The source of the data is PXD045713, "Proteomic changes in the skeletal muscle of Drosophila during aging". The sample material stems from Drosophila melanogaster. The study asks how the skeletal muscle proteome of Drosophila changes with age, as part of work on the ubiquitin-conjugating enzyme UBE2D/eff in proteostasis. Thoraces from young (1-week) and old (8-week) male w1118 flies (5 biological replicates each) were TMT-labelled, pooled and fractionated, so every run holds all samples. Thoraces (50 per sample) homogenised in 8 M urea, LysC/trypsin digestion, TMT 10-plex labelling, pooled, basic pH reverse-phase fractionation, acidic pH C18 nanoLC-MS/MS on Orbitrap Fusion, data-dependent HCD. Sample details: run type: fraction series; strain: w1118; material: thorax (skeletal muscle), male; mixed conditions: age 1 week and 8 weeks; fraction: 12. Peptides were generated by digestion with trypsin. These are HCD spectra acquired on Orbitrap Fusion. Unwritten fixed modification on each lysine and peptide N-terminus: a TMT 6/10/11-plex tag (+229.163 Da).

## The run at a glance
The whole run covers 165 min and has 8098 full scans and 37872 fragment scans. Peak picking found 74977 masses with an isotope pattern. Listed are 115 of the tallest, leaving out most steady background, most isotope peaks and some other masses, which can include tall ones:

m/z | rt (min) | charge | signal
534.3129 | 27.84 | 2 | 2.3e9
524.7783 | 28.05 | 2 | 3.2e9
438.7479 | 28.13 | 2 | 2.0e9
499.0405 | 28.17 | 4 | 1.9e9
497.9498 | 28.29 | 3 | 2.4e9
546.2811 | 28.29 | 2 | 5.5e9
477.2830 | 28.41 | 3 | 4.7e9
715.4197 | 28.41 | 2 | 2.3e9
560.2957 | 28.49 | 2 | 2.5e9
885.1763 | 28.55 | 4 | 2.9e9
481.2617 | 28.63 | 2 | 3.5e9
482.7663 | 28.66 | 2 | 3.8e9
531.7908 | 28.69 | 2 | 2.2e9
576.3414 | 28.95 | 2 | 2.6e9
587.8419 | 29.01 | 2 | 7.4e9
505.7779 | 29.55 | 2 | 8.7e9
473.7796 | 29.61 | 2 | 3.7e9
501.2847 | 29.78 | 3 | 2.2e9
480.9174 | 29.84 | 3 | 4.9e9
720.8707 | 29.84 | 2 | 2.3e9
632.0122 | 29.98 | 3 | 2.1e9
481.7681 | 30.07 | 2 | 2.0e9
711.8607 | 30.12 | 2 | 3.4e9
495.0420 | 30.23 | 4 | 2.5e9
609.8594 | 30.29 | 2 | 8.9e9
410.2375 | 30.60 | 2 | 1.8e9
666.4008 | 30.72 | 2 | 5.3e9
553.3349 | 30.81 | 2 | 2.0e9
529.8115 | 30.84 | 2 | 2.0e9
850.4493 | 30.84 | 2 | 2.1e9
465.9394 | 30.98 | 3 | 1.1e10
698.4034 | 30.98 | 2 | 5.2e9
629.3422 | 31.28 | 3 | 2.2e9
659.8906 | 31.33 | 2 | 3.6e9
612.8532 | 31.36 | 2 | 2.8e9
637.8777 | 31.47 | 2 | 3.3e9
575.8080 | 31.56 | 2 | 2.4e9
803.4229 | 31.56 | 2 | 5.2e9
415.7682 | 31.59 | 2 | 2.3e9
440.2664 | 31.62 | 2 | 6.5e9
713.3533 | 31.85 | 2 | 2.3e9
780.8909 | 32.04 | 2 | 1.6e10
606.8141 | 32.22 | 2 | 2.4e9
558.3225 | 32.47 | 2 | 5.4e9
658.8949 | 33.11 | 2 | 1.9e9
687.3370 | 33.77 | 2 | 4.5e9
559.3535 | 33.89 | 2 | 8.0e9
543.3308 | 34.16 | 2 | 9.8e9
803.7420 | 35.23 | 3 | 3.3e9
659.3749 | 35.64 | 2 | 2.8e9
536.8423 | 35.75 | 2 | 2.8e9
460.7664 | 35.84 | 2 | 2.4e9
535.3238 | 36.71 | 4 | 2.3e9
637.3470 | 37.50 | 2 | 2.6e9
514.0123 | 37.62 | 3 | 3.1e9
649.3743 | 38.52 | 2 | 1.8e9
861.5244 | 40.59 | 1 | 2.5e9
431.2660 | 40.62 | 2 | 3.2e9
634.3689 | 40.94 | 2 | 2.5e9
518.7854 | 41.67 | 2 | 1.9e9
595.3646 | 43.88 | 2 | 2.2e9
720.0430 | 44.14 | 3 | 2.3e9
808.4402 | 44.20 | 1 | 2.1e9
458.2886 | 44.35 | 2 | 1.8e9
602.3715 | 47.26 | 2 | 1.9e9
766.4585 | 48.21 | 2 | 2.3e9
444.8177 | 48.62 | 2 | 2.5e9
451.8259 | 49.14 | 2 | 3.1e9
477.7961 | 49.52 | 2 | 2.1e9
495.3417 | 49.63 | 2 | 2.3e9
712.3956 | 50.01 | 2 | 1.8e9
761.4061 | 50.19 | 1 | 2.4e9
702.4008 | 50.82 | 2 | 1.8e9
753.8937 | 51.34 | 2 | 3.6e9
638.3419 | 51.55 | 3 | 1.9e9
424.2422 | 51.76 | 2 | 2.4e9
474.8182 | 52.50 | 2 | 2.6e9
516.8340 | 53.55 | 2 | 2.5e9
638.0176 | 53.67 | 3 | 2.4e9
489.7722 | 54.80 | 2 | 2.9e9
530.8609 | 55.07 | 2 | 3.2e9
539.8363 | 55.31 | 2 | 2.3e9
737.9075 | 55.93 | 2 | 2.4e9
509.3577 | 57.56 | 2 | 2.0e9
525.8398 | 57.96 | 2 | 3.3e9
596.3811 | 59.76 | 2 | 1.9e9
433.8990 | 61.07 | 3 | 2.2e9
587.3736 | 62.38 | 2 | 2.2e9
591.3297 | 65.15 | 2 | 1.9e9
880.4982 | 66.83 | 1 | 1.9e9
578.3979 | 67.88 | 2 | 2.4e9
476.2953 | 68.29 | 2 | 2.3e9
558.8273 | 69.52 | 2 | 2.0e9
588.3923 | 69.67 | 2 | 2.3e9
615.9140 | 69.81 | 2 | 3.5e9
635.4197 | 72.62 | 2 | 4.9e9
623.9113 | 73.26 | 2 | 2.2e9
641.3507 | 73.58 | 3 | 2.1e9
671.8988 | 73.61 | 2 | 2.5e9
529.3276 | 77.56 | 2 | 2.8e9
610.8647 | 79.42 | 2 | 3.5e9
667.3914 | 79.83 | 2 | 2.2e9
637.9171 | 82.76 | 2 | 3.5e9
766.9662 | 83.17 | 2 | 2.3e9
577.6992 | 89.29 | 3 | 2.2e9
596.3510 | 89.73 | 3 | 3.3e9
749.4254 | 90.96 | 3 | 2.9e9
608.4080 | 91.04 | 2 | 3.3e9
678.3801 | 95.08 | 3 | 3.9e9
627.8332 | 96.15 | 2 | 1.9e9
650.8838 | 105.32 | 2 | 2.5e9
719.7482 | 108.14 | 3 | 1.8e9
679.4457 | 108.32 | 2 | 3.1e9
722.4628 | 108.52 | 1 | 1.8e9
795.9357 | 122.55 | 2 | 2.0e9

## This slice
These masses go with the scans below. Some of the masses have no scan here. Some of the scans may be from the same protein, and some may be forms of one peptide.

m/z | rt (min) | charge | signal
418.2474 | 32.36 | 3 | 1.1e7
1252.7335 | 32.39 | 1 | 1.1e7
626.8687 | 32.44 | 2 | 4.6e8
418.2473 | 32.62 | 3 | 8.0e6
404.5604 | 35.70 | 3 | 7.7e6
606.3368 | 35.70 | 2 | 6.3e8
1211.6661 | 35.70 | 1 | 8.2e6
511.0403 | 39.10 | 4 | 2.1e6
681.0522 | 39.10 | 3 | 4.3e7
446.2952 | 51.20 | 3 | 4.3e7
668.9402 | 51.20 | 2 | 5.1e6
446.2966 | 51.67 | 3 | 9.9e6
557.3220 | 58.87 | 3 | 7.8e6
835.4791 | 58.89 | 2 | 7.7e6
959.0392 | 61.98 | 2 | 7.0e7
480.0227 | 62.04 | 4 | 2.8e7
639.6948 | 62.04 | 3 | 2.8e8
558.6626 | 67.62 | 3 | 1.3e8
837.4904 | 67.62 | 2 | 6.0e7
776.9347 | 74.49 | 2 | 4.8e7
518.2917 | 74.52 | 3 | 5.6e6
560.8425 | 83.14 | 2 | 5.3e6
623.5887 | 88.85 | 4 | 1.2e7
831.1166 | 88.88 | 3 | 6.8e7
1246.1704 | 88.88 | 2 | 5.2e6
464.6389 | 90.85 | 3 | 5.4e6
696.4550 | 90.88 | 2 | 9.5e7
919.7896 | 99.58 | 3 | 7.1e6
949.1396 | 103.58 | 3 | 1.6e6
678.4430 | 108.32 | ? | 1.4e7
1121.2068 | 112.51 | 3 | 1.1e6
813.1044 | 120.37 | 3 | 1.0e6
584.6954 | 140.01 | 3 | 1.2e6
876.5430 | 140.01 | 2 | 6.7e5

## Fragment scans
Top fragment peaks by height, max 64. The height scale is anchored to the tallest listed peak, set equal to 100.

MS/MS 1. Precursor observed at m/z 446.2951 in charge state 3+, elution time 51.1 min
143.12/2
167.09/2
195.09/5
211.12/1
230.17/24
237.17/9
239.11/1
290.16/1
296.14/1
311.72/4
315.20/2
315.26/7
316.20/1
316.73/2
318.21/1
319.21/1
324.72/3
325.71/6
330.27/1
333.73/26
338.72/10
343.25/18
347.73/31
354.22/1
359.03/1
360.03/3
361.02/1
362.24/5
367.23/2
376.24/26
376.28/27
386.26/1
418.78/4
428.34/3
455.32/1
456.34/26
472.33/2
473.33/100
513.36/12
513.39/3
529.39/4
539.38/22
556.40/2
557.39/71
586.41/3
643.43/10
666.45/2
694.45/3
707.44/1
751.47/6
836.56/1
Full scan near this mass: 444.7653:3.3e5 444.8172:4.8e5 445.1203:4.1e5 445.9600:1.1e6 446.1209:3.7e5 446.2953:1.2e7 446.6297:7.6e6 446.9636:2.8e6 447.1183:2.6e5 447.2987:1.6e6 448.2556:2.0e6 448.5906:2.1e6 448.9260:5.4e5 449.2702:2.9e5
Likeliest peptide: IITHGLPK - 0.99
Source protein: Cheerio, isoform O (cher, A0A0B4KHN1)
Annotation: 376.28 y1 +K, 473.33 y2 +P, 237.17 y2^2, 586.41 y3 +L, 643.43 y4 +G, 343.25 b1 +I, 456.34 b2 +I, 557.39 b3 +T, 694.45 b4 +H, 347.73 b4^2, 751.47 b5 +G, 376.24 b5^2, 455.32 y2-H2O, 539.38 b3-H2O, 338.72 b4-H2O^2, 367.23 b5-H2O^2, 315.26 a1, 428.34 a2, 529.39 a3, 666.45 a4, 167.09 int HG-CO, 195.09 int HG, 211.12 int TH-CO, 239.11 int TH, 296.14 int THG, 230.17 cleaved tag

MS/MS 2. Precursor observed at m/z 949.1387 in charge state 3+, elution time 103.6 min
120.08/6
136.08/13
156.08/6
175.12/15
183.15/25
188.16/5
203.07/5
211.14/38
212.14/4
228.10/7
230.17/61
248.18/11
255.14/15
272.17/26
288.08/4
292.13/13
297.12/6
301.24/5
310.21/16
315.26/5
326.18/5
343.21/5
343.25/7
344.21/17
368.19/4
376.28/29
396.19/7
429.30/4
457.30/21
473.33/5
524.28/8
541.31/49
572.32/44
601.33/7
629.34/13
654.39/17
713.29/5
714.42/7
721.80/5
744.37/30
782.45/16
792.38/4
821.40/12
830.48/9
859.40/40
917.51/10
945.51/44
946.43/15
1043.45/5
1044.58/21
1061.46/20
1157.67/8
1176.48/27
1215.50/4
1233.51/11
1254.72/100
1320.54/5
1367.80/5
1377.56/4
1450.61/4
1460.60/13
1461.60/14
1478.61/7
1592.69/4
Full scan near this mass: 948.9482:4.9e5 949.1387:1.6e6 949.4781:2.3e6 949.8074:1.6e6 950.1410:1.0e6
Likeliest peptide: NLDGDDSDDGSGTLPLVYQLPTAPR - 0.99
Source protein: Eukaryotic initiation factor 4B (eIF4B, Q7PLL3)
Annotation: 175.12 y1 +R, 272.17 y2 +P, 343.21 y3 +A, 541.31 y5 +PT, 654.39 y6 +L, 782.45 y7 +Q, 945.51 y8 +Y, 1044.58 y9 +V, 1157.67 y10 +L, 1254.72 y11 +P, 1367.80 y12 +L, 344.21 b1 +N, 457.30 b2 +L, 572.32 b3 +D, 629.34 b4 +G, 744.37 b5 +D, 859.40 b6 +D, 946.43 b7 +S, 1061.46 b8 +D, 1176.48 b9 +D, 1233.51 b10 +G, 1320.54 b11 +S, 1377.56 b12 +G, 1478.61 b13 +T, 255.14 y2-NH3, 326.18 y3-NH3, 524.28 y5-NH3, 1043.45 b8-H2O, 1215.50 b10-H2O, 1460.60 b13-H2O, 429.30 a2, 1450.61 a13, 183.15 int LP-CO, 203.07 int DS, 211.14 int LP, 288.08 int DGD, 292.13 int YQ, 310.21 int PLV, 601.33 int PLVYQ, 714.42 int PLVYQL, 136.08 Imm-Y, 230.17 cleaved tag, 1461.60 b13-H2O 13C

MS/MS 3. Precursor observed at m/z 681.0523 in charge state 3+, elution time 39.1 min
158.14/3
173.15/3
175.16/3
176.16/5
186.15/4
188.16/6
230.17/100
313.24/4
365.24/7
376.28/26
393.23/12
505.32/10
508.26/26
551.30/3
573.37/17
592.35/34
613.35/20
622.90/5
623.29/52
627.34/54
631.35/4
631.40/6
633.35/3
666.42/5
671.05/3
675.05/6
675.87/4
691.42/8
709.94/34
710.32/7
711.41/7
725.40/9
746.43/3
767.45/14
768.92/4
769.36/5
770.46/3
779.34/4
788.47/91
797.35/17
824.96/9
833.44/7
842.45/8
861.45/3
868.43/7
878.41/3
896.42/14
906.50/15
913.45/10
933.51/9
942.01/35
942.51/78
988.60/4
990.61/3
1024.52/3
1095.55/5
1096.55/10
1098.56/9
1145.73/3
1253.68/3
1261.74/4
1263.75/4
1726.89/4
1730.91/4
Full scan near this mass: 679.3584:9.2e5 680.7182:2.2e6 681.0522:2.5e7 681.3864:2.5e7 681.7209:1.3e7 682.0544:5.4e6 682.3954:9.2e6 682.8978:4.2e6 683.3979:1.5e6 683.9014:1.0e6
Likeliest peptide: YDDSSVKPVSEK - 0.99
Source protein: ubiquitinyl hydrolase 1 (Usp10, Q9W0L7)
Annotation: 376.28 y1 +K, 505.32 y2 +E, 592.35 y3 +S, 691.42 y4 +V, 788.47 y5 +P, 1145.73 y6 +K, 573.37 y6^2, 622.90 y7^2 +V, 666.42 y8^2 +S, 709.94 y9^2 +S, 767.45 y10^2 +D, 824.96 y11^2 +D, 393.23 b1 +Y, 508.26 b2 +D, 623.29 b3 +D, 710.32 b4 +S, 797.35 b5 +S, 896.42 b6 +V, 1253.68 b7 +K, 627.34 b7^2, 675.87 b8^2 +P, 725.40 b9^2 +V, 768.92 b10^2 +S, 833.44 b11^2 +E, 770.46 y5-H2O, 779.34 b5-H2O, 878.41 b6-H2O, 365.24 a1, 769.36 a5, 868.43 a6, 675.05 precursor-H2O^3, 631.40 int SSVK, 230.17 cleaved tag

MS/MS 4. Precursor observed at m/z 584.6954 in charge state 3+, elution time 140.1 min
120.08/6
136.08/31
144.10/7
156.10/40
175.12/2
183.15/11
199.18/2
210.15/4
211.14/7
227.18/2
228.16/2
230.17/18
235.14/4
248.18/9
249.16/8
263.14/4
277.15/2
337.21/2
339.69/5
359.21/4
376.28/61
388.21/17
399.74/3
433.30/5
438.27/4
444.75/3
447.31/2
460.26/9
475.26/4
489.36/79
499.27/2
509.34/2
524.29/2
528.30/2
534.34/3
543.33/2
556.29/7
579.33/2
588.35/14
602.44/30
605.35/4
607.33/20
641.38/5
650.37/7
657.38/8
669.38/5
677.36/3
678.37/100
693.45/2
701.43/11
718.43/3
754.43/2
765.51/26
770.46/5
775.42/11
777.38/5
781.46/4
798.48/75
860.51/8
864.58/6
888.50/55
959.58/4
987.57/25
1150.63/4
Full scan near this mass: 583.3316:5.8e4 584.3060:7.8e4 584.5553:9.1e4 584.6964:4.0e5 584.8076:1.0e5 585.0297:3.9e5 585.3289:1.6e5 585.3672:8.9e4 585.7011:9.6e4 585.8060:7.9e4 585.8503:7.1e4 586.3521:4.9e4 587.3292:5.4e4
Likeliest peptide: ETFAPIVYILK - 0.99
Source protein: aldehyde dehydrogenase (NAD(+)) (Aldh7A1, Q8SXQ1)
Annotation: 376.28 y1 +K, 489.36 y2 +L, 602.44 y3 +I, 765.51 y4 +Y, 864.58 y5 +V, 359.21 b1 +E, 460.26 b2 +T, 607.33 b3 +F, 678.37 b4 +A, 775.42 b5 +P, 888.50 b6 +I, 987.57 b7 +V, 1150.63 b8 +Y, 579.33 a3, 650.37 a4, 860.51 a6, 959.58 a7, 183.15 int PI-CO, 199.18 int IL-CO, 211.14 int PI, 227.18 int IL, 235.14 int VY-CO, 249.16 int YI-CO, 263.14 int VY, 277.15 int YI, 120.08 Imm-F, 136.08 Imm-Y, 230.17 cleaved tag

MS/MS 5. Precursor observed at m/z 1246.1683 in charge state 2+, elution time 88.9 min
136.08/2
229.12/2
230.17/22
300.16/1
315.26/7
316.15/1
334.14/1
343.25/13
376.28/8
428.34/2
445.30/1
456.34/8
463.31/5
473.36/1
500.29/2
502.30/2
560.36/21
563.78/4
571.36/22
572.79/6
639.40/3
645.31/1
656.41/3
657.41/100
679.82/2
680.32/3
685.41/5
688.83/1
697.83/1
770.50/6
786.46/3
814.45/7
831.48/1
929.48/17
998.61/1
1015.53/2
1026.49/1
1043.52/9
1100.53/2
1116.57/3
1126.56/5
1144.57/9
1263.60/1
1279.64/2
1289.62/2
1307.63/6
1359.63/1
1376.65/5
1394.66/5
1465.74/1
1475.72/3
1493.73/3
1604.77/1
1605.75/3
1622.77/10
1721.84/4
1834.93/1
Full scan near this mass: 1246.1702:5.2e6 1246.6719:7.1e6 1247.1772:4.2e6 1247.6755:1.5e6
Likeliest peptide: IIDNEDNTYSVEVIPPSK - 0.99
Source protein: Cheerio, isoform O (cher, A0A0B4KHN1)
Annotation: 376.28 y1 +K, 463.31 y2 +S, 560.36 y3 +P, 657.41 y4 +P, 770.50 y5 +I, 998.61 y7 +EV, 343.25 b1 +I, 456.34 b2 +I, 571.36 b3 +D, 685.41 b4 +N, 814.45 b5 +E, 929.48 b6 +D, 1043.52 b7 +N, 1144.57 b8 +T, 1307.63 b9 +Y, 1394.66 b10 +S, 1493.73 b11 +V, 1622.77 b12 +E, 1721.84 b13 +V, 1834.93 b14 +I, 445.30 y2-H2O, 639.40 y4-H2O, 1026.49 b7-NH3, 1126.56 b8-H2O, 1289.62 b9-H2O, 1376.65 b10-H2O, 1475.72 b11-H2O, 1604.77 b12-H2O, 1605.75 b12-NH3, 315.26 a1, 428.34 a2, 786.46 a5, 1015.53 a7, 1116.57 a8, 1279.64 a9, 1465.74 a11, 229.12 int ID, 316.15 int SVE, 136.08 Imm-Y, 230.17 cleaved tag

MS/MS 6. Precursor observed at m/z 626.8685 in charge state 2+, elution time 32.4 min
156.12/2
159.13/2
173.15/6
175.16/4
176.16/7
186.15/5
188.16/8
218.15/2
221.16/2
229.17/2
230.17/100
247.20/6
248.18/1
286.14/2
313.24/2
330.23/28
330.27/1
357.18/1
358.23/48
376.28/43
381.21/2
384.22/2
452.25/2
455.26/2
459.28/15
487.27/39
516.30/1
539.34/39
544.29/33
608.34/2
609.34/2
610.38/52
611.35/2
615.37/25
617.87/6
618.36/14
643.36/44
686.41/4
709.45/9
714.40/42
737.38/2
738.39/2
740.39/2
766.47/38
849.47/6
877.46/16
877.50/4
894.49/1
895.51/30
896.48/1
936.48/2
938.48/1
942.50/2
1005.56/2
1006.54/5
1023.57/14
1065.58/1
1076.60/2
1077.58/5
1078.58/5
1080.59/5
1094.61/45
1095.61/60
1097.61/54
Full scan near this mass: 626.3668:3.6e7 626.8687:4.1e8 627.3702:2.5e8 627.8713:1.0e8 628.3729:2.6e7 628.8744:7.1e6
Likeliest peptide: QEGVAYK - 0.99
Source protein: Dihydrolipoyl dehydrogenase (Dld, Q9VVL7)
Annotation: 376.28 y1 +K, 539.34 y2 +Y, 610.38 y3 +A, 709.45 y4 +V, 766.47 y5 +G, 895.51 y6 +E, 358.23 b1 +Q, 487.27 b2 +E, 544.29 b3 +G, 643.36 b4 +V, 714.40 b5 +A, 877.46 b6 +Y, 877.50 y6-H2O, 330.23 a1, 459.28 a2, 516.30 a3, 615.37 a4, 686.41 a5, 849.47 a6, 617.87 precursor-H2O^2, 618.36 precursor-NH3^2, 286.14 int EGV, 357.18 int EGVA, 230.17 cleaved tag

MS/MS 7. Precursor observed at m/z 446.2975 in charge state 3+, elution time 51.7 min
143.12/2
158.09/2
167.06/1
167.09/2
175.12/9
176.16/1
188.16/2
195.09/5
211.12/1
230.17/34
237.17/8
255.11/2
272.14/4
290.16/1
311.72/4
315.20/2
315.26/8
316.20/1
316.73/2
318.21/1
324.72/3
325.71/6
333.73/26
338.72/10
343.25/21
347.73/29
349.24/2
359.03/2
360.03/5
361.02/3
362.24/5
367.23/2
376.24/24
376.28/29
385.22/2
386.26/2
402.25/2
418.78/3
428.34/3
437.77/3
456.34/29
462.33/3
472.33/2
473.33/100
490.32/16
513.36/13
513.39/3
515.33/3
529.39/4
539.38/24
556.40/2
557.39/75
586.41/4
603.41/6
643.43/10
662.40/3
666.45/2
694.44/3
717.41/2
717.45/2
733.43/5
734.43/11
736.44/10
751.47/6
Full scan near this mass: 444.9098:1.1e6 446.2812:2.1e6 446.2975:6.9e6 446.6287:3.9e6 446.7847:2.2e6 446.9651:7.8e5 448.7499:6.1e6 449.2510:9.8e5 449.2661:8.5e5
The same precursor as scan 1. The peaks in common include scan 1's b4^2, b5, b5^2, y1, y2, y2^2, y3 and y4.
Likeliest peptide: IITHGLPK - 0.99
Source protein: Cheerio, isoform O (cher, A0A0B4KHN1)
Annotation: 376.28 y1 +K, 473.33 y2 +P, 237.17 y2^2, 586.41 y3 +L, 643.43 y4 +G, 343.25 b1 +I, 456.34 b2 +I, 557.39 b3 +T, 694.44 b4 +H, 347.73 b4^2, 751.47 b5 +G, 376.24 b5^2, 539.38 b3-H2O, 338.72 b4-H2O^2, 367.23 b5-H2O^2, 315.26 a1, 428.34 a2, 529.39 a3, 666.45 a4, 167.09 int HG-CO, 195.09 int HG, 230.17 cleaved tag

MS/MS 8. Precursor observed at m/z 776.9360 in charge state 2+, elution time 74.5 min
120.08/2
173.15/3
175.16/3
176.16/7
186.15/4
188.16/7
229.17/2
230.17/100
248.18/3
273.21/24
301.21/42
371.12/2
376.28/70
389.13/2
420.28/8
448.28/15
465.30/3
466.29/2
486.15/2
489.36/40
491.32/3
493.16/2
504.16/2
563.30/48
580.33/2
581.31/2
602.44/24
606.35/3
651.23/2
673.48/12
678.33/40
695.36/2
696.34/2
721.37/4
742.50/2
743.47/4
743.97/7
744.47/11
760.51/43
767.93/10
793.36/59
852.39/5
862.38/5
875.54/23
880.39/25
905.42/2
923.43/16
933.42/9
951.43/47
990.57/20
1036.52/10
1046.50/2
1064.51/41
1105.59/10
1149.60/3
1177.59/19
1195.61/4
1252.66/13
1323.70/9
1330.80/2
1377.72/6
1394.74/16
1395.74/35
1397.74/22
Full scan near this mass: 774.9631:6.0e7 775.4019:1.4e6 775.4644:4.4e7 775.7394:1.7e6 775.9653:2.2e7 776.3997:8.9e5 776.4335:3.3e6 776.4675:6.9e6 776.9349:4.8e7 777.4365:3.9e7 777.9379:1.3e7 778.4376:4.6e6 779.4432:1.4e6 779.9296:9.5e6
Likeliest peptide: AFDDDSALLK - 0.99
Source protein: Deoxyhypusine hydroxylase (nero, Q9V9U4)
Annotation: 376.28 y1 +K, 489.36 y2 +L, 602.44 y3 +L, 673.48 y4 +A, 760.51 y5 +S, 875.54 y6 +D, 990.57 y7 +D, 1105.59 y8 +D, 1252.66 y9 +F, 301.21 b1 +A, 448.28 b2 +F, 563.30 b3 +D, 678.33 b4 +D, 793.36 b5 +D, 880.39 b6 +S, 951.43 b7 +A, 1064.51 b8 +L, 1177.59 b9 +L, 742.50 y5-H2O, 862.38 b6-H2O, 933.42 b7-H2O, 1046.50 b8-H2O, 273.21 a1, 420.28 a2, 852.39 a6, 923.43 a7, 1036.52 a8, 1149.60 a9, 767.93 precursor-H2O^2, 389.13 int DDSA, 493.16 int FDDD, 120.08 Imm-F, 230.17 cleaved tag

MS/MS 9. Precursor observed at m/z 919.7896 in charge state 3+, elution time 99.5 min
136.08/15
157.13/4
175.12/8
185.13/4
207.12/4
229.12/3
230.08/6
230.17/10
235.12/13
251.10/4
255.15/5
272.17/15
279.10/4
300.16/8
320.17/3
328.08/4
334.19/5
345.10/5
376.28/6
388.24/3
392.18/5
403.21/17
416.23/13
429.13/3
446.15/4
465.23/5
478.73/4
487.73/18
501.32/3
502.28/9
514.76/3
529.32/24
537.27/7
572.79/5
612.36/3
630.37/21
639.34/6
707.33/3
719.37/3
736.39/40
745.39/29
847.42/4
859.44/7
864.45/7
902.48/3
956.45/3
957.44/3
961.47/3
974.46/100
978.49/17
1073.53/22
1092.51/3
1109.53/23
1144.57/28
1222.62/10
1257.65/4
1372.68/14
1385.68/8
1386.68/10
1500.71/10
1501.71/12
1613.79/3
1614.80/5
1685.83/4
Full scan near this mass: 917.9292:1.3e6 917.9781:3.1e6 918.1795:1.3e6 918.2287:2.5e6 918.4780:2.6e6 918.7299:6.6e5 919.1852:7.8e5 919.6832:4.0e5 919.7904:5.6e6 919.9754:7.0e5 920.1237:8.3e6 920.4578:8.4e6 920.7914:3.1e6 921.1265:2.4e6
Likeliest peptide: GELTDNDVAIDYLMNQPHVMPR - 0.99
Source protein: UDP-glucose:glycoprotein glucosyltransferase (Uggt, Q09332)
Annotation: 175.12 y1 +R, 272.17 y2 +P, 403.21 y3 +M, 502.28 y4 +V, 639.34 y5 +H, 320.17 y5^2, 736.39 y6 +P, 864.45 y7 +Q, 978.49 y8 +N, 1109.53 y9 +M, 1222.62 y10 +L, 1385.68 y11 +Y, 1500.71 y12 +D, 1613.79 y13 +I, 416.23 b2 +GE, 529.32 b3 +L, 630.37 b4 +T, 745.39 b5 +D, 859.44 b6 +N, 974.46 b7 +D, 1073.53 b8 +V, 1144.57 b9 +A, 1257.65 b10 +I, 1372.68 b11 +D, 255.15 y2-NH3, 719.37 y6-NH3, 847.42 y7-NH3, 961.47 y8-NH3, 1092.51 y9-NH3, 612.36 b4-H2O, 956.45 b7-H2O, 957.44 b7-NH3, 388.24 a2, 501.32 a3, 157.13 int AI-CO, 185.13 int AI, 207.12 int PH-CO, 229.12 int ID, 230.08 int DN, 235.12 int PH, 251.10 int DY-CO, 279.10 int DY, 300.16 int AID, 334.19 int PHV, 345.10 int DND, 392.18 int IDY, 446.15 int TDND, 465.23 int PHVM, 136.08 Imm-Y, 230.17 cleaved tag, 1386.68 y11 13C, 1501.71 y12 13C, 1614.80 y13 13C

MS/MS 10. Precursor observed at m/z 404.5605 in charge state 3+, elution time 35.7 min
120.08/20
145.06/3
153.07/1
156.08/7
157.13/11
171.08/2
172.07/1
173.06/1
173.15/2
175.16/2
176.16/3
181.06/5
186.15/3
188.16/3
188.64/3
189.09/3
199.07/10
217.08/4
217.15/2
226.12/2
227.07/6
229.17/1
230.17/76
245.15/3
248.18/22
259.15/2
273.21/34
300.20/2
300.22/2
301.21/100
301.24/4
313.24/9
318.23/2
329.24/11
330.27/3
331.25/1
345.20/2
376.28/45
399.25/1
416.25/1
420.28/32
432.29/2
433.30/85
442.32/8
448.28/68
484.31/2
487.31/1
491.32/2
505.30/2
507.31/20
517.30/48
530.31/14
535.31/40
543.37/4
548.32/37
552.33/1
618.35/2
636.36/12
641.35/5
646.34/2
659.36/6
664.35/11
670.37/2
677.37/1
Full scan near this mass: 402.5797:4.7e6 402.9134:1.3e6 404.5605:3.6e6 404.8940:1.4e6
Likeliest peptide: AFSEDGK - 0.99
Source protein: Prolyl endopeptidase (Dmel\CG5355, Q9VKW5)
Annotation: 376.28 y1 +K, 188.64 y1^2, 433.30 y2 +G, 217.15 y2^2, 548.32 y3 +D, 677.37 y4 +E, 301.21 b1 +A, 448.28 b2 +F, 535.31 b3 +S, 664.35 b4 +E, 530.31 y3-H2O, 659.36 y4-H2O, 517.30 b3-H2O, 646.34 b4-H2O, 273.21 a1, 420.28 a2, 507.31 a3, 636.36 a4, 145.06 int DG-CO, 173.06 int DG, 189.09 int SE-CO, 199.07 int SE-H2O, 217.08 int SE, 120.08 Imm-F, 230.17 cleaved tag

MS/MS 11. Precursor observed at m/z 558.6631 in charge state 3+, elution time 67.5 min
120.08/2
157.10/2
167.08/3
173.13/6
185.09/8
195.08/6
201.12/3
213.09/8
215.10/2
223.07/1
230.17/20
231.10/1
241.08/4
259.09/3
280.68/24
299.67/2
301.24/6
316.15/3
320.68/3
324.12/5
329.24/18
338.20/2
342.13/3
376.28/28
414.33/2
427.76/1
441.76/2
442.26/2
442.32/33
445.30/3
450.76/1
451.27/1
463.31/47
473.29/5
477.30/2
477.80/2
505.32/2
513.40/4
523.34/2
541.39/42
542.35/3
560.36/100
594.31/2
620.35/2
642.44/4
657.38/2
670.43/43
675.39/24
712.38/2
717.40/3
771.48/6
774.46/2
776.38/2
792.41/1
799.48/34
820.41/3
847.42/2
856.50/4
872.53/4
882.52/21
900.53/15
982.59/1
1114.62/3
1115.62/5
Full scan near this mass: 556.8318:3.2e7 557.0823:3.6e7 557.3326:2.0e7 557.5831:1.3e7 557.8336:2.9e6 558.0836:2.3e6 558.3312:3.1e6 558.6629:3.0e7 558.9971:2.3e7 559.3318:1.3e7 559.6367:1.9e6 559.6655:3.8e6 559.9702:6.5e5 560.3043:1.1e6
Likeliest peptide: VLVEETVDPSK - 0.99
Source protein: Cheerio, isoform O (cher, A0A0B4KHN1)
Annotation: 376.28 y1 +K, 463.31 y2 +S, 560.36 y3 +P, 280.68 y3^2, 675.39 y4 +D, 338.20 y4^2, 774.46 y5 +V, 329.24 b1 +V, 442.32 b2 +L, 541.39 b3 +V, 670.43 b4 +E, 799.48 b5 +E, 900.53 b6 +T, 1114.62 b8 +VD, 445.30 y2-H2O, 542.35 y3-H2O, 657.38 y4-H2O, 882.52 b6-H2O, 301.24 a1, 414.33 a2, 513.40 a3, 642.44 a4, 771.48 a5, 872.53 a6, 157.10 int PS-CO, 167.08 int PS-H2O, 173.13 int TV-CO, 185.09 int PS, 201.12 int TV, 213.09 int DP, 215.10 int VD, 231.10 int ET, 241.08 int EE-H2O, 259.09 int EE, 316.15 int TVD, 230.17 cleaved tag

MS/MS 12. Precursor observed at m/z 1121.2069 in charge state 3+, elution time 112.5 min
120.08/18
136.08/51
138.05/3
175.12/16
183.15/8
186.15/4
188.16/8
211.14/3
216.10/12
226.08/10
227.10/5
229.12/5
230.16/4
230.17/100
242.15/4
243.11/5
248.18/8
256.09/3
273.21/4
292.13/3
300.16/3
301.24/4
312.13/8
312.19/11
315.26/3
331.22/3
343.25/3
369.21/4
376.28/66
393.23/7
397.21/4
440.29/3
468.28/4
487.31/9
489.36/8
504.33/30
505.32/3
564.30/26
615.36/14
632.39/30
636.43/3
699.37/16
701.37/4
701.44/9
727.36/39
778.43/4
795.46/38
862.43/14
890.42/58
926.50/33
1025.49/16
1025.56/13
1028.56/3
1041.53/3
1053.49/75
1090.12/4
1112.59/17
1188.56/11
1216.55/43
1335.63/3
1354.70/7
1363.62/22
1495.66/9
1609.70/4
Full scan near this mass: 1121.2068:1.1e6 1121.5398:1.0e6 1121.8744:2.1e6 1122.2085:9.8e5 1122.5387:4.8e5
Likeliest peptide: YGNYYYYFMNTGLQNQSVMYQQK - 0.99
Source protein: Prolyl endopeptidase (Dmel\CG5355, Q9VKW5)
Annotation: 376.28 y1 +K, 504.33 y2 +Q, 632.39 y3 +Q, 795.46 y4 +Y, 926.50 y5 +M, 1025.56 y6 +V, 1112.59 y7 +S, 1354.70 y9 +NQ, 393.23 b1 +Y, 564.30 b3 +GN, 727.36 b4 +Y, 890.42 b5 +Y, 1053.49 b6 +Y, 1216.55 b7 +Y, 1363.62 b8 +F, 487.31 y2-NH3, 615.36 y3-NH3, 778.43 y4-NH3, 699.37 a4, 862.43 a5, 1025.49 a6, 1188.56 a7, 1335.63 a8, 216.10 int NT, 242.15 int LQ, 243.11 int QN, 292.13 int YQ, 120.08 Imm-F, 136.08 Imm-Y, 230.17 cleaved tag

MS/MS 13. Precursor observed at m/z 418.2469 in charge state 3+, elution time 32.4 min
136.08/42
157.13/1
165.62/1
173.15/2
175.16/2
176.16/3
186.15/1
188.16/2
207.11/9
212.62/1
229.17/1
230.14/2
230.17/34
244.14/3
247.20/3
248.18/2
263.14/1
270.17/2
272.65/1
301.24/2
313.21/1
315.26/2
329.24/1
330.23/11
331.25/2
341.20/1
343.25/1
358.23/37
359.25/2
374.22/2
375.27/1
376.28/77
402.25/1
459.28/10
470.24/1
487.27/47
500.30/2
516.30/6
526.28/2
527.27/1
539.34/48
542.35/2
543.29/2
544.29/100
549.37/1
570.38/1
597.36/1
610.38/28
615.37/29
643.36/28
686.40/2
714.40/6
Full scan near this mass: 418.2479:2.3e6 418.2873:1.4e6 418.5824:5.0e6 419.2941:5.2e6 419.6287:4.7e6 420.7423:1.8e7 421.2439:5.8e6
The same neutral mass as scan 6, in a different charge state and at about the same time. The peaks in common include that scan's b1, b2, b3, b4, b5, y1, y2 and y3.
Likeliest peptide: QEGVAYK - 0.99
Source protein: Dihydrolipoyl dehydrogenase (Dld, Q9VVL7)
Annotation: 376.28 y1 +K, 539.34 y2 +Y, 270.17 y2^2, 610.38 y3 +A, 358.23 b1 +Q, 487.27 b2 +E, 544.29 b3 +G, 643.36 b4 +V, 714.40 b5 +A, 359.25 y1-NH3, 470.24 b2-NH3, 526.28 b3-H2O, 527.27 b3-NH3, 330.23 a1, 459.28 a2, 516.30 a3, 615.37 a4, 686.40 a5, 136.08 Imm-Y, 230.17 cleaved tag

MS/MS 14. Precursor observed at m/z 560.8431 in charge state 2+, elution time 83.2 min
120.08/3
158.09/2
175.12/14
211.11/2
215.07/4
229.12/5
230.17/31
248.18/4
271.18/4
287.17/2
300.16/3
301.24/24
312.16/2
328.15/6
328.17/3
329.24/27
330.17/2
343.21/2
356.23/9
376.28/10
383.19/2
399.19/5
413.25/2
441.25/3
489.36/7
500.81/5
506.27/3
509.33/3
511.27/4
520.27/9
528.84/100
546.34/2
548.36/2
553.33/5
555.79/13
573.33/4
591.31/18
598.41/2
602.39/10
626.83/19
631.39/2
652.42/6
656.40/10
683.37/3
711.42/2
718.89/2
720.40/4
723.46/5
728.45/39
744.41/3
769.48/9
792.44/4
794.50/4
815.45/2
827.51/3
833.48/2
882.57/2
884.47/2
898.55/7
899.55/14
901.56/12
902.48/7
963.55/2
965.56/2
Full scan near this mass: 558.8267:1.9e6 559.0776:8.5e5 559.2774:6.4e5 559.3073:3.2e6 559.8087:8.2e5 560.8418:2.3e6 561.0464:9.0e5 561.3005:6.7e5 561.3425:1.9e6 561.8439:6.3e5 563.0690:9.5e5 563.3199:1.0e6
Likeliest peptide: VPM[Oxidation]FIIR - 0.99
Source protein: Prolyl endopeptidase (Dmel\CG5355, Q9VKW5)
Annotation: 175.12 y1 +R, 548.36 y4 +FII, 792.44 y6 +PM[Oxidation], 329.24 b1 +V, 573.33 b3 +PM[Oxidation], 720.40 b4 +F, 833.48 b5 +I, 158.09 y1-NH3, 271.18 y2-NH3, 631.39 y5-CH4SO, 728.45 y6-CH4SO, 509.33 b3-CH4SO, 656.40 b4-CH4SO, 769.48 b5-CH4SO, 882.57 b6-CH4SO, 301.24 a1, 528.84 precursor-CH4SO^2, 120.08 Imm-F, 230.17 cleaved tag

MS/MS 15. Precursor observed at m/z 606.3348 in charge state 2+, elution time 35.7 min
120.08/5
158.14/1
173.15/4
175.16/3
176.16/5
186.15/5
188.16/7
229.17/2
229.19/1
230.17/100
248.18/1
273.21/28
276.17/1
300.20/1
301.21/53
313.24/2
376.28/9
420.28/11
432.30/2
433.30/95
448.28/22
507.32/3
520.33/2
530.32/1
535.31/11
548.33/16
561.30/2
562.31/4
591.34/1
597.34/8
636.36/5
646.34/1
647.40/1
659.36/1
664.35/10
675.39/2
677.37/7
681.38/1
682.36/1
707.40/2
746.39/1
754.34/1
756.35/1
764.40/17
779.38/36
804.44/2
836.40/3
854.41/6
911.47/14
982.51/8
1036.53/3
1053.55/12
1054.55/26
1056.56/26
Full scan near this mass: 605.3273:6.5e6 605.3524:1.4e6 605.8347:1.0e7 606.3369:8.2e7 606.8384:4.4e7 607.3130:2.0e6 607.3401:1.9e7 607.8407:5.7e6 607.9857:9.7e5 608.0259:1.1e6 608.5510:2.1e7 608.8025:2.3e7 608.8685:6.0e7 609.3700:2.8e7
Same neutral mass as scan 10, in a different charge state and at about the same time. Recurring here: that scan's b1, b2, b3, b4, y1, y2, y3 and y4.
Likeliest peptide: AFSEDGK - 0.99
Source protein: Prolyl endopeptidase (Dmel\CG5355, Q9VKW5)
Annotation: 376.28 y1 +K, 433.30 y2 +G, 548.33 y3 +D, 677.37 y4 +E, 764.40 y5 +S, 911.47 y6 +F, 301.21 b1 +A, 448.28 b2 +F, 535.31 b3 +S, 664.35 b4 +E, 779.38 b5 +D, 836.40 b6 +G, 530.32 y3-H2O, 659.36 y4-H2O, 746.39 y5-H2O, 646.34 b4-H2O, 273.21 a1, 420.28 a2, 507.32 a3, 636.36 a4, 597.34 precursor-H2O^2, 120.08 Imm-F, 230.17 cleaved tag

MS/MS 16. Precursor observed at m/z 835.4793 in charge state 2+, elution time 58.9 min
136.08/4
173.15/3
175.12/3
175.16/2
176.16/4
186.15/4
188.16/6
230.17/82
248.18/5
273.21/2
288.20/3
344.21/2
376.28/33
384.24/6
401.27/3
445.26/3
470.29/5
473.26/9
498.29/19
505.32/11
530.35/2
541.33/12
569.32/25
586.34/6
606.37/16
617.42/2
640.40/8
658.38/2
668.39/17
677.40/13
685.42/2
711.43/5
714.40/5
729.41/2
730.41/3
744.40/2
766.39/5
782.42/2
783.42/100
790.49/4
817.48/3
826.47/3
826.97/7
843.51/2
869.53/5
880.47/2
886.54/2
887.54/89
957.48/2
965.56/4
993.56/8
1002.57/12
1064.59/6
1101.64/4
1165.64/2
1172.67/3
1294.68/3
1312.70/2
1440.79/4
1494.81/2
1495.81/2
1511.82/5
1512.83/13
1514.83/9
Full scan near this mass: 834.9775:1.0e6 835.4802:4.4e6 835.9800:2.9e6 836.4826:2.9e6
Likeliest peptide: PGNAVDPLATEK - 0.99
Source protein: Translation initiation factor eIF2B subunit delta (eIF2Bdelta, Q9W1Q8)
Annotation: 376.28 y1 +K, 505.32 y2 +E, 606.37 y3 +T, 677.40 y4 +A, 790.49 y5 +L, 887.54 y6 +P, 1002.57 y7 +D, 1101.64 y8 +V, 1172.67 y9 +A, 384.24 b2 +PG, 498.29 b3 +N, 569.32 b4 +A, 668.39 b5 +V, 783.42 b6 +D, 880.47 b7 +P, 993.56 b8 +L, 1064.59 b9 +A, 1165.64 b10 +T, 1294.68 b11 +E, 869.53 y6-H2O, 766.39 b6-NH3, 470.29 a3, 541.33 a4, 640.40 a5, 965.56 a8, 826.47 precursor-H2O^2, 826.97 precursor-NH3^2, 230.17 cleaved tag

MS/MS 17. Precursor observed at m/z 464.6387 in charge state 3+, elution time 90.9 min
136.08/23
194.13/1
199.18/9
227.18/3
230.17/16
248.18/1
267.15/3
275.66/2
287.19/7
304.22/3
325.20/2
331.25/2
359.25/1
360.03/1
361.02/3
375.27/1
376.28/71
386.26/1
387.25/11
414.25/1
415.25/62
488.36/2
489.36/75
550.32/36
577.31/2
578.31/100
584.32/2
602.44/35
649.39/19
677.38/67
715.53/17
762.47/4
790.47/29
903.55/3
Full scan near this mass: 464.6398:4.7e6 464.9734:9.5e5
Likeliest peptide: GQYVLLIK - 0.99
Source protein: Cheerio, isoform O (cher, A0A0B4KHN1)
Annotation: 376.28 y1 +K, 489.36 y2 +I, 602.44 y3 +L, 715.53 y4 +L, 287.19 b1 +G, 415.25 b2 +Q, 578.31 b3 +Y, 677.38 b4 +V, 790.47 b5 +L, 903.55 b6 +L, 359.25 y1-NH3, 387.25 a2, 550.32 a3, 649.39 a4, 762.47 a5, 199.18 int LL-CO, 227.18 int LL, 136.08 Imm-Y, 230.17 cleaved tag

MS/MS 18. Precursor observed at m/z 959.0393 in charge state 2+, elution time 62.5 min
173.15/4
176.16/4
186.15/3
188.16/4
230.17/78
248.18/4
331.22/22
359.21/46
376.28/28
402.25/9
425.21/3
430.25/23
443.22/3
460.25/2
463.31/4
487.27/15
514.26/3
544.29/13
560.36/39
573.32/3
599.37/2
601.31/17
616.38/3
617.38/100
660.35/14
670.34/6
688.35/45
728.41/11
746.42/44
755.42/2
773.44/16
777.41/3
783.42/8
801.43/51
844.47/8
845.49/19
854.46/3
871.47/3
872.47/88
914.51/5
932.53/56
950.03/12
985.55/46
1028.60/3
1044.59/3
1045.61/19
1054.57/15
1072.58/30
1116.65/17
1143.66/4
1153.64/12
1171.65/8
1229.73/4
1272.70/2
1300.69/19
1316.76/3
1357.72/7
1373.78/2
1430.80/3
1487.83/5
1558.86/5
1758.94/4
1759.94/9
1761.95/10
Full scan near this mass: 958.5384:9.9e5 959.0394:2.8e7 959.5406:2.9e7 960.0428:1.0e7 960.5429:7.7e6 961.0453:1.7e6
Likeliest peptide: EAGGGSLAISVEGPSK - 0.99
Source protein: Cheerio, isoform O (cher, A0A0B4KHN1)
Annotation: 376.28 y1 +K, 463.31 y2 +S, 560.36 y3 +P, 617.38 y4 +G, 746.42 y5 +E, 845.49 y6 +V, 932.53 y7 +S, 1045.61 y8 +I, 1116.65 y9 +A, 1229.73 y10 +L, 1316.76 y11 +S, 1373.78 y12 +G, 1430.80 y13 +G, 1487.83 y14 +G, 1558.86 y15 +A, 359.21 b1 +E, 430.25 b2 +A, 487.27 b3 +G, 544.29 b4 +G, 601.31 b5 +G, 688.35 b6 +S, 801.43 b7 +L, 872.47 b8 +A, 985.55 b9 +I, 1072.58 b10 +S, 1171.65 b11 +V, 1300.69 b12 +E, 1357.72 b13 +G, 599.37 y4-H2O, 728.41 y5-H2O, 914.51 y7-H2O, 670.34 b6-H2O, 783.42 b7-H2O, 854.46 b8-H2O, 1054.57 b10-H2O, 1153.64 b11-H2O, 331.22 a1, 402.25 a2, 573.32 a5, 660.35 a6, 773.44 a7, 844.47 a8, 1044.59 a10, 1143.66 a11, 1272.70 a12, 950.03 precursor-H2O^2, 230.17 cleaved tag

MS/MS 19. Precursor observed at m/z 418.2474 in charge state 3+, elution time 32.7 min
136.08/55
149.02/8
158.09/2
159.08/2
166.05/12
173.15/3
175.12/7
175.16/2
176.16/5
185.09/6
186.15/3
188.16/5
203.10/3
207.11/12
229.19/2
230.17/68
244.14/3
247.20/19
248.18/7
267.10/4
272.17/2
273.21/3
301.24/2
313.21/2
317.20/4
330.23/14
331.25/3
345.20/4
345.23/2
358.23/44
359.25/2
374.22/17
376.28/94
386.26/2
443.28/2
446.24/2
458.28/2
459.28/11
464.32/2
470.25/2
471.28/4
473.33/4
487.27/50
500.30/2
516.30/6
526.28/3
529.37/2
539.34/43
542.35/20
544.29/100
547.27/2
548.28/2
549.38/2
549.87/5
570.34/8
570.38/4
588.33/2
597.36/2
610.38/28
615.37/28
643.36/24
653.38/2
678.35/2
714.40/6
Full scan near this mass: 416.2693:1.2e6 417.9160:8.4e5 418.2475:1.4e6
Same precursor as scan 13 and at about the same time. The peaks in common include scan 13's b1, b2, b3, b4, b5, y1, y2 and y3.
Likeliest peptide: QEGVAYK - 0.99
Source protein: Dihydrolipoyl dehydrogenase (Dld, Q9VVL7)
Annotation: 376.28 y1 +K, 539.34 y2 +Y, 610.38 y3 +A, 358.23 b1 +Q, 487.27 b2 +E, 544.29 b3 +G, 643.36 b4 +V, 714.40 b5 +A, 359.25 y1-NH3, 470.25 b2-NH3, 526.28 b3-H2O, 330.23 a1, 459.28 a2, 516.30 a3, 615.37 a4, 136.08 Imm-Y, 230.17 cleaved tag

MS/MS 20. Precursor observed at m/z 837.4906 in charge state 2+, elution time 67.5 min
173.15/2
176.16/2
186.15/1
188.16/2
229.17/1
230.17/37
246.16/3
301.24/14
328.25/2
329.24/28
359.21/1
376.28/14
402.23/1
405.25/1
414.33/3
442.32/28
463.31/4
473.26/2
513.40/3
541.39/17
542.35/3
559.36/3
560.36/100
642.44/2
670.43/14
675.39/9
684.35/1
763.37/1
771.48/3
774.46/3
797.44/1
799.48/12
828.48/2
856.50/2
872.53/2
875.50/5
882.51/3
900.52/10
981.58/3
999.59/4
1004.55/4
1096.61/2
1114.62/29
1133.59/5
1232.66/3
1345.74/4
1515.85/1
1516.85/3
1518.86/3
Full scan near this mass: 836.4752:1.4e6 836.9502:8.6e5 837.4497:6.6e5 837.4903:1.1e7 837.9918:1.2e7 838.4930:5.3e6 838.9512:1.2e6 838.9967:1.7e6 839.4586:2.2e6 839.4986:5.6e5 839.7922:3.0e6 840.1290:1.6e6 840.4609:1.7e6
The same neutral mass as scan 11, in a different charge state and at about the same time. Recurring here: scan 11's b5, b6, b8, y1, y2, y3, y4 and y5.
Likeliest peptide: VLVEETVDPSK - 0.99
Source protein: Cheerio, isoform O (cher, A0A0B4KHN1)
Annotation: 376.28 y1 +K, 463.31 y2 +S, 560.36 y3 +P, 675.39 y4 +D, 774.46 y5 +V, 875.50 y6 +T, 1004.55 y7 +E, 1133.59 y8 +E, 1232.66 y9 +V, 1345.74 y10 +L, 329.24 b1 +V, 442.32 b2 +L, 541.39 b3 +V, 670.43 b4 +E, 799.48 b5 +E, 900.52 b6 +T, 999.59 b7 +V, 1114.62 b8 +D, 542.35 y3-H2O, 882.51 b6-H2O, 981.58 b7-H2O, 1096.61 b8-H2O, 301.24 a1, 414.33 a2, 513.40 a3, 642.44 a4, 771.48 a5, 872.53 a6, 828.48 precursor-H2O^2, 230.17 cleaved tag

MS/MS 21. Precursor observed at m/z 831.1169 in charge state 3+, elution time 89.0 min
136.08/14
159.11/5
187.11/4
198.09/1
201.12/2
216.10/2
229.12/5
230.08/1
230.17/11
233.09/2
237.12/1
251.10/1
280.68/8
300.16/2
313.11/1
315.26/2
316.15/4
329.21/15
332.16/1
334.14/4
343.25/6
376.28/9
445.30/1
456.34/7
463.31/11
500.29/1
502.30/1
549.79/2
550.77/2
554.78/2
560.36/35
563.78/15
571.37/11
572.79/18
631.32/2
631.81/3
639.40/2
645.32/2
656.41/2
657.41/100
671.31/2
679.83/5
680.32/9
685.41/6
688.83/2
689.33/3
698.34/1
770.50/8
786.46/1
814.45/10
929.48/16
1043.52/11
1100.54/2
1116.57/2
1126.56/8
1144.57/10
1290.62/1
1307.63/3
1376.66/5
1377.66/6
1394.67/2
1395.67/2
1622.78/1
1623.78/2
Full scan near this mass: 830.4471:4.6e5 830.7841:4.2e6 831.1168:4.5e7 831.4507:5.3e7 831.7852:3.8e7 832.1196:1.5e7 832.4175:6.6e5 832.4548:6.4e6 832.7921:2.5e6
The same neutral mass as scan 5, at another charge and at about the same time. The peaks in common include scan 5's b9, b10, b12, y1, y2, y3, y4 and y5.
Likeliest peptide: IIDNEDNTYSVEVIPPSK - 0.99
Source protein: Cheerio, isoform O (cher, A0A0B4KHN1)
Annotation: 376.28 y1 +K, 463.31 y2 +S, 560.36 y3 +P, 280.68 y3^2, 657.41 y4 +P, 329.21 y4^2, 770.50 y5 +I, 343.25 b1 +I, 456.34 b2 +I, 571.37 b3 +D, 685.41 b4 +N, 814.45 b5 +E, 929.48 b6 +D, 1043.52 b7 +N, 1144.57 b8 +T, 1307.63 b9 +Y, 1394.67 b10 +S, 1622.78 b12 +VE, 445.30 y2-H2O, 639.40 y4-H2O, 1126.56 b8-H2O, 1376.66 b10-H2O, 315.26 a1, 786.46 a5, 1116.57 a8, 159.11 int SV-CO, 187.11 int SV, 198.09 int NT-H2O, 201.12 int ID-CO, 216.10 int NT, 229.12 int ID, 230.08 int DN, 233.09 int YS-H2O, 251.10 int YS, 316.15 int SVE, 136.08 Imm-Y, 230.17 cleaved tag, 1377.66 b10-H2O 13C, 1395.67 b10 13C, 1623.78 b12 13C

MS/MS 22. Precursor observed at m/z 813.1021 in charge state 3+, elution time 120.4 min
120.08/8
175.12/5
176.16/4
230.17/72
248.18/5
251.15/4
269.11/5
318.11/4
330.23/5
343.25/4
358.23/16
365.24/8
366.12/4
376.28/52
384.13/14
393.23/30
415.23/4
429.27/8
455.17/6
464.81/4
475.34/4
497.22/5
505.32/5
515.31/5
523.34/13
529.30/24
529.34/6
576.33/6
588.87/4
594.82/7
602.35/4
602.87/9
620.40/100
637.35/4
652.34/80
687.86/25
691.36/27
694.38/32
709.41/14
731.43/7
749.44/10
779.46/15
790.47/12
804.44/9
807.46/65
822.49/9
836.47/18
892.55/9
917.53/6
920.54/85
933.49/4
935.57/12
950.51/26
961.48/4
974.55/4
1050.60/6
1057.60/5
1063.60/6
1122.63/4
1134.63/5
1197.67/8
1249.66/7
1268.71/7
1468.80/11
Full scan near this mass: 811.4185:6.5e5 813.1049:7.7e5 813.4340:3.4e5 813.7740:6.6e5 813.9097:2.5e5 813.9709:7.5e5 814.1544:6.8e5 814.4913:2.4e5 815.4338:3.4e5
Likeliest peptide: YPFGLLHMDAINSEPFK - 0.99
Source protein: CHK kinase-like domain-containing protein (Dmel\CG7135, Q9VWY5)
Annotation: 376.28 y1 +K, 523.34 y2 +F, 620.40 y3 +P, 749.44 y4 +E, 836.47 y5 +S, 950.51 y6 +N, 1063.60 y7 +I, 1134.63 y8 +A, 1249.66 y9 +D, 393.23 b1 +Y, 637.35 b3 +PF, 694.38 b4 +G, 807.46 b5 +L, 920.54 b6 +L, 1057.60 b7 +H, 529.30 b7^2, 594.82 b8^2 +M, 652.34 b9^2 +D, 687.86 b10^2 +A, 731.43 y4-H2O, 933.49 y6-NH3, 365.24 a1, 779.46 a5, 892.55 a6, 251.15 int LH, 269.11 int HM, 318.11 int MDA, 384.13 int HMD, 415.23 int PFGL, 455.17 int HMDA, 497.22 int LHMD, 120.08 Imm-F, 230.17 cleaved tag

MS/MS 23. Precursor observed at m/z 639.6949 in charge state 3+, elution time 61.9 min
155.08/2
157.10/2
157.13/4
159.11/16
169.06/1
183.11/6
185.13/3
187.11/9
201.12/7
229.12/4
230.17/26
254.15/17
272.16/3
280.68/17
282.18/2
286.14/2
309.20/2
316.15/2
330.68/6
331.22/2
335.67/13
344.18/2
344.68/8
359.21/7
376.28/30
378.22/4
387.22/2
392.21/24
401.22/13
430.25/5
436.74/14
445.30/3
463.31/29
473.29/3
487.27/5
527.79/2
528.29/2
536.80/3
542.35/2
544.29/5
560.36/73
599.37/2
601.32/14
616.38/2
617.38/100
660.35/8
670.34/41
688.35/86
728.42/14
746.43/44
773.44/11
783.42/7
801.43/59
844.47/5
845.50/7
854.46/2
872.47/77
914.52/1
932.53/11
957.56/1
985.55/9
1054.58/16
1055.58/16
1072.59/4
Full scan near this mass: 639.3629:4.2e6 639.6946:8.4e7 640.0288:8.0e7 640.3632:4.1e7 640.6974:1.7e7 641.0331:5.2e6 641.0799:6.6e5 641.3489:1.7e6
The same neutral mass as scan 18, at another charge. Recurring here: that scan's b10, y1, y2, y3, y4, y5, y6 and y7.
Likeliest peptide: EAGGGSLAISVEGPSK - 0.99
Source protein: Cheerio, isoform O (cher, A0A0B4KHN1)
Annotation: 376.28 y1 +K, 463.31 y2 +S, 560.36 y3 +P, 280.68 y3^2, 617.38 y4 +G, 309.20 y4^2, 746.43 y5 +E, 845.50 y6 +V, 932.53 y7 +S, 359.21 b1 +E, 430.25 b2 +A, 487.27 b3 +G, 544.29 b4 +G, 601.32 b5 +G, 688.35 b6 +S, 801.43 b7 +L, 872.47 b8 +A, 985.55 b9 +I, 1072.59 b10 +S, 445.30 y2-H2O, 542.35 y3-H2O, 599.37 y4-H2O, 728.42 y5-H2O, 914.52 y7-H2O, 670.34 b6-H2O, 783.42 b7-H2O, 854.46 b8-H2O, 1054.58 b10-H2O, 331.22 a1, 660.35 a6, 773.44 a7, 844.47 a8, 957.56 a9, 155.08 int GP, 157.13 int LA-CO, 159.11 int SV-CO, 183.11 int SL-H2O, 185.13 int LA, 187.11 int SV, 201.12 int SL, 229.12 int VE, 254.15 int SLA-H2O, 272.16 int SLA, 286.14 int VEG, 316.15 int SVE, 230.17 cleaved tag, 1055.58 b10-H2O 13C

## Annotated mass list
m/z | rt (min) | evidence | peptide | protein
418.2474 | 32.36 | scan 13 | QEGVAYK | Dld
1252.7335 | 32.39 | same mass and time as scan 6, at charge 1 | QEGVAYK | Dld
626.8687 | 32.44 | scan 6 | QEGVAYK | Dld
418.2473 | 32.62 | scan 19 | QEGVAYK | Dld
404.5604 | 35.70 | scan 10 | AFSEDGK | Prolyl endopeptidase (Q9VKW5)
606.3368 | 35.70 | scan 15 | AFSEDGK | Prolyl endopeptidase (Q9VKW5)
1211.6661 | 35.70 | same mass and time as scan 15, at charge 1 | AFSEDGK | Prolyl endopeptidase (Q9VKW5)
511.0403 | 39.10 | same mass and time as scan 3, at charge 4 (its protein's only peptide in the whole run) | YDDSSVKPVSEK | Usp10 (rests on one peptide)
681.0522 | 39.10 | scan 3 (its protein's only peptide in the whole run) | YDDSSVKPVSEK | Usp10 (rests on one peptide)
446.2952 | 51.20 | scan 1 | IITHGLPK | cher
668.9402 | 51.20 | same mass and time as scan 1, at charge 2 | IITHGLPK | cher
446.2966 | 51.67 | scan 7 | IITHGLPK | cher
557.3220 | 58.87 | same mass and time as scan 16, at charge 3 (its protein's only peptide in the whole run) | PGNAVDPLATEK | eIF2Bdelta (rests on one peptide)
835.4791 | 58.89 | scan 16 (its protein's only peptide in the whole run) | PGNAVDPLATEK | eIF2Bdelta (rests on one peptide)
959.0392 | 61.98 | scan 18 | EAGGGSLAISVEGPSK | cher
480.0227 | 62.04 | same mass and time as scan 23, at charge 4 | EAGGGSLAISVEGPSK | cher
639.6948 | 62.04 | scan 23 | EAGGGSLAISVEGPSK | cher
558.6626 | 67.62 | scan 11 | VLVEETVDPSK | cher
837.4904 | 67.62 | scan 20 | VLVEETVDPSK | cher
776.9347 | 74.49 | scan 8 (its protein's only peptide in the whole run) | AFDDDSALLK | nero (rests on one peptide)
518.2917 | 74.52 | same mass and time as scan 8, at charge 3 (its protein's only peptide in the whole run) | AFDDDSALLK | nero (rests on one peptide)
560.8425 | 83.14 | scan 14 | VPM[Oxidation]FIIR | Prolyl endopeptidase (Q9VKW5)
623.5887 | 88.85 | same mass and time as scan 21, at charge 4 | IIDNEDNTYSVEVIPPSK | cher
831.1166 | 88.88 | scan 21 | IIDNEDNTYSVEVIPPSK | cher
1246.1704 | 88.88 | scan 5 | IIDNEDNTYSVEVIPPSK | cher
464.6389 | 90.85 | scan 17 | GQYVLLIK | cher
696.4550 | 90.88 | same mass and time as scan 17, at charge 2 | GQYVLLIK | cher
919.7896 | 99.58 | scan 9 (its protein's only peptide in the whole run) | GELTDNDVAIDYLMNQPHVMPR | Uggt (rests on one peptide)
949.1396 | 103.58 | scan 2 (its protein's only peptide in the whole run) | NLDGDDSDDGSGTLPLVYQLPTAPR | eIF4B (rests on one peptide)
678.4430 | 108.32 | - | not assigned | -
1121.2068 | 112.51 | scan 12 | YGNYYYYFMNTGLQNQSVMYQQK | Prolyl endopeptidase (Q9VKW5)
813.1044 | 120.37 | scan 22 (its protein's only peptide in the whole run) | YPFGLLHMDAINSEPFK | CHK kinase-like domain-containing protein (Q9VWY5) (rests on one peptide)
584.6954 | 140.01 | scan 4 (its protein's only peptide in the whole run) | ETFAPIVYILK | Aldh7A1 (rests on one peptide)
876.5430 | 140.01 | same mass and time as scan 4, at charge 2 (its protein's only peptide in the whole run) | ETFAPIVYILK | Aldh7A1 (rests on one peptide)

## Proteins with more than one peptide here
- Scans 1, 5, 7, 11, 17, 18, 20, 21 and 23: 5 peptides of Cheerio, isoform O (cher, A0A0B4KHN1). These scans cover residues 969-986, 1036-1043, 1387-1397, 2198-2213 and 2555-2562 of its 2577 residues.
- Scans 10, 12, 14 and 15: 3 peptides of Prolyl endopeptidase (Dmel\CG5355, Q9VKW5). These scans cover residues 126-148, 177-183 and 496-502 of its 756 residues.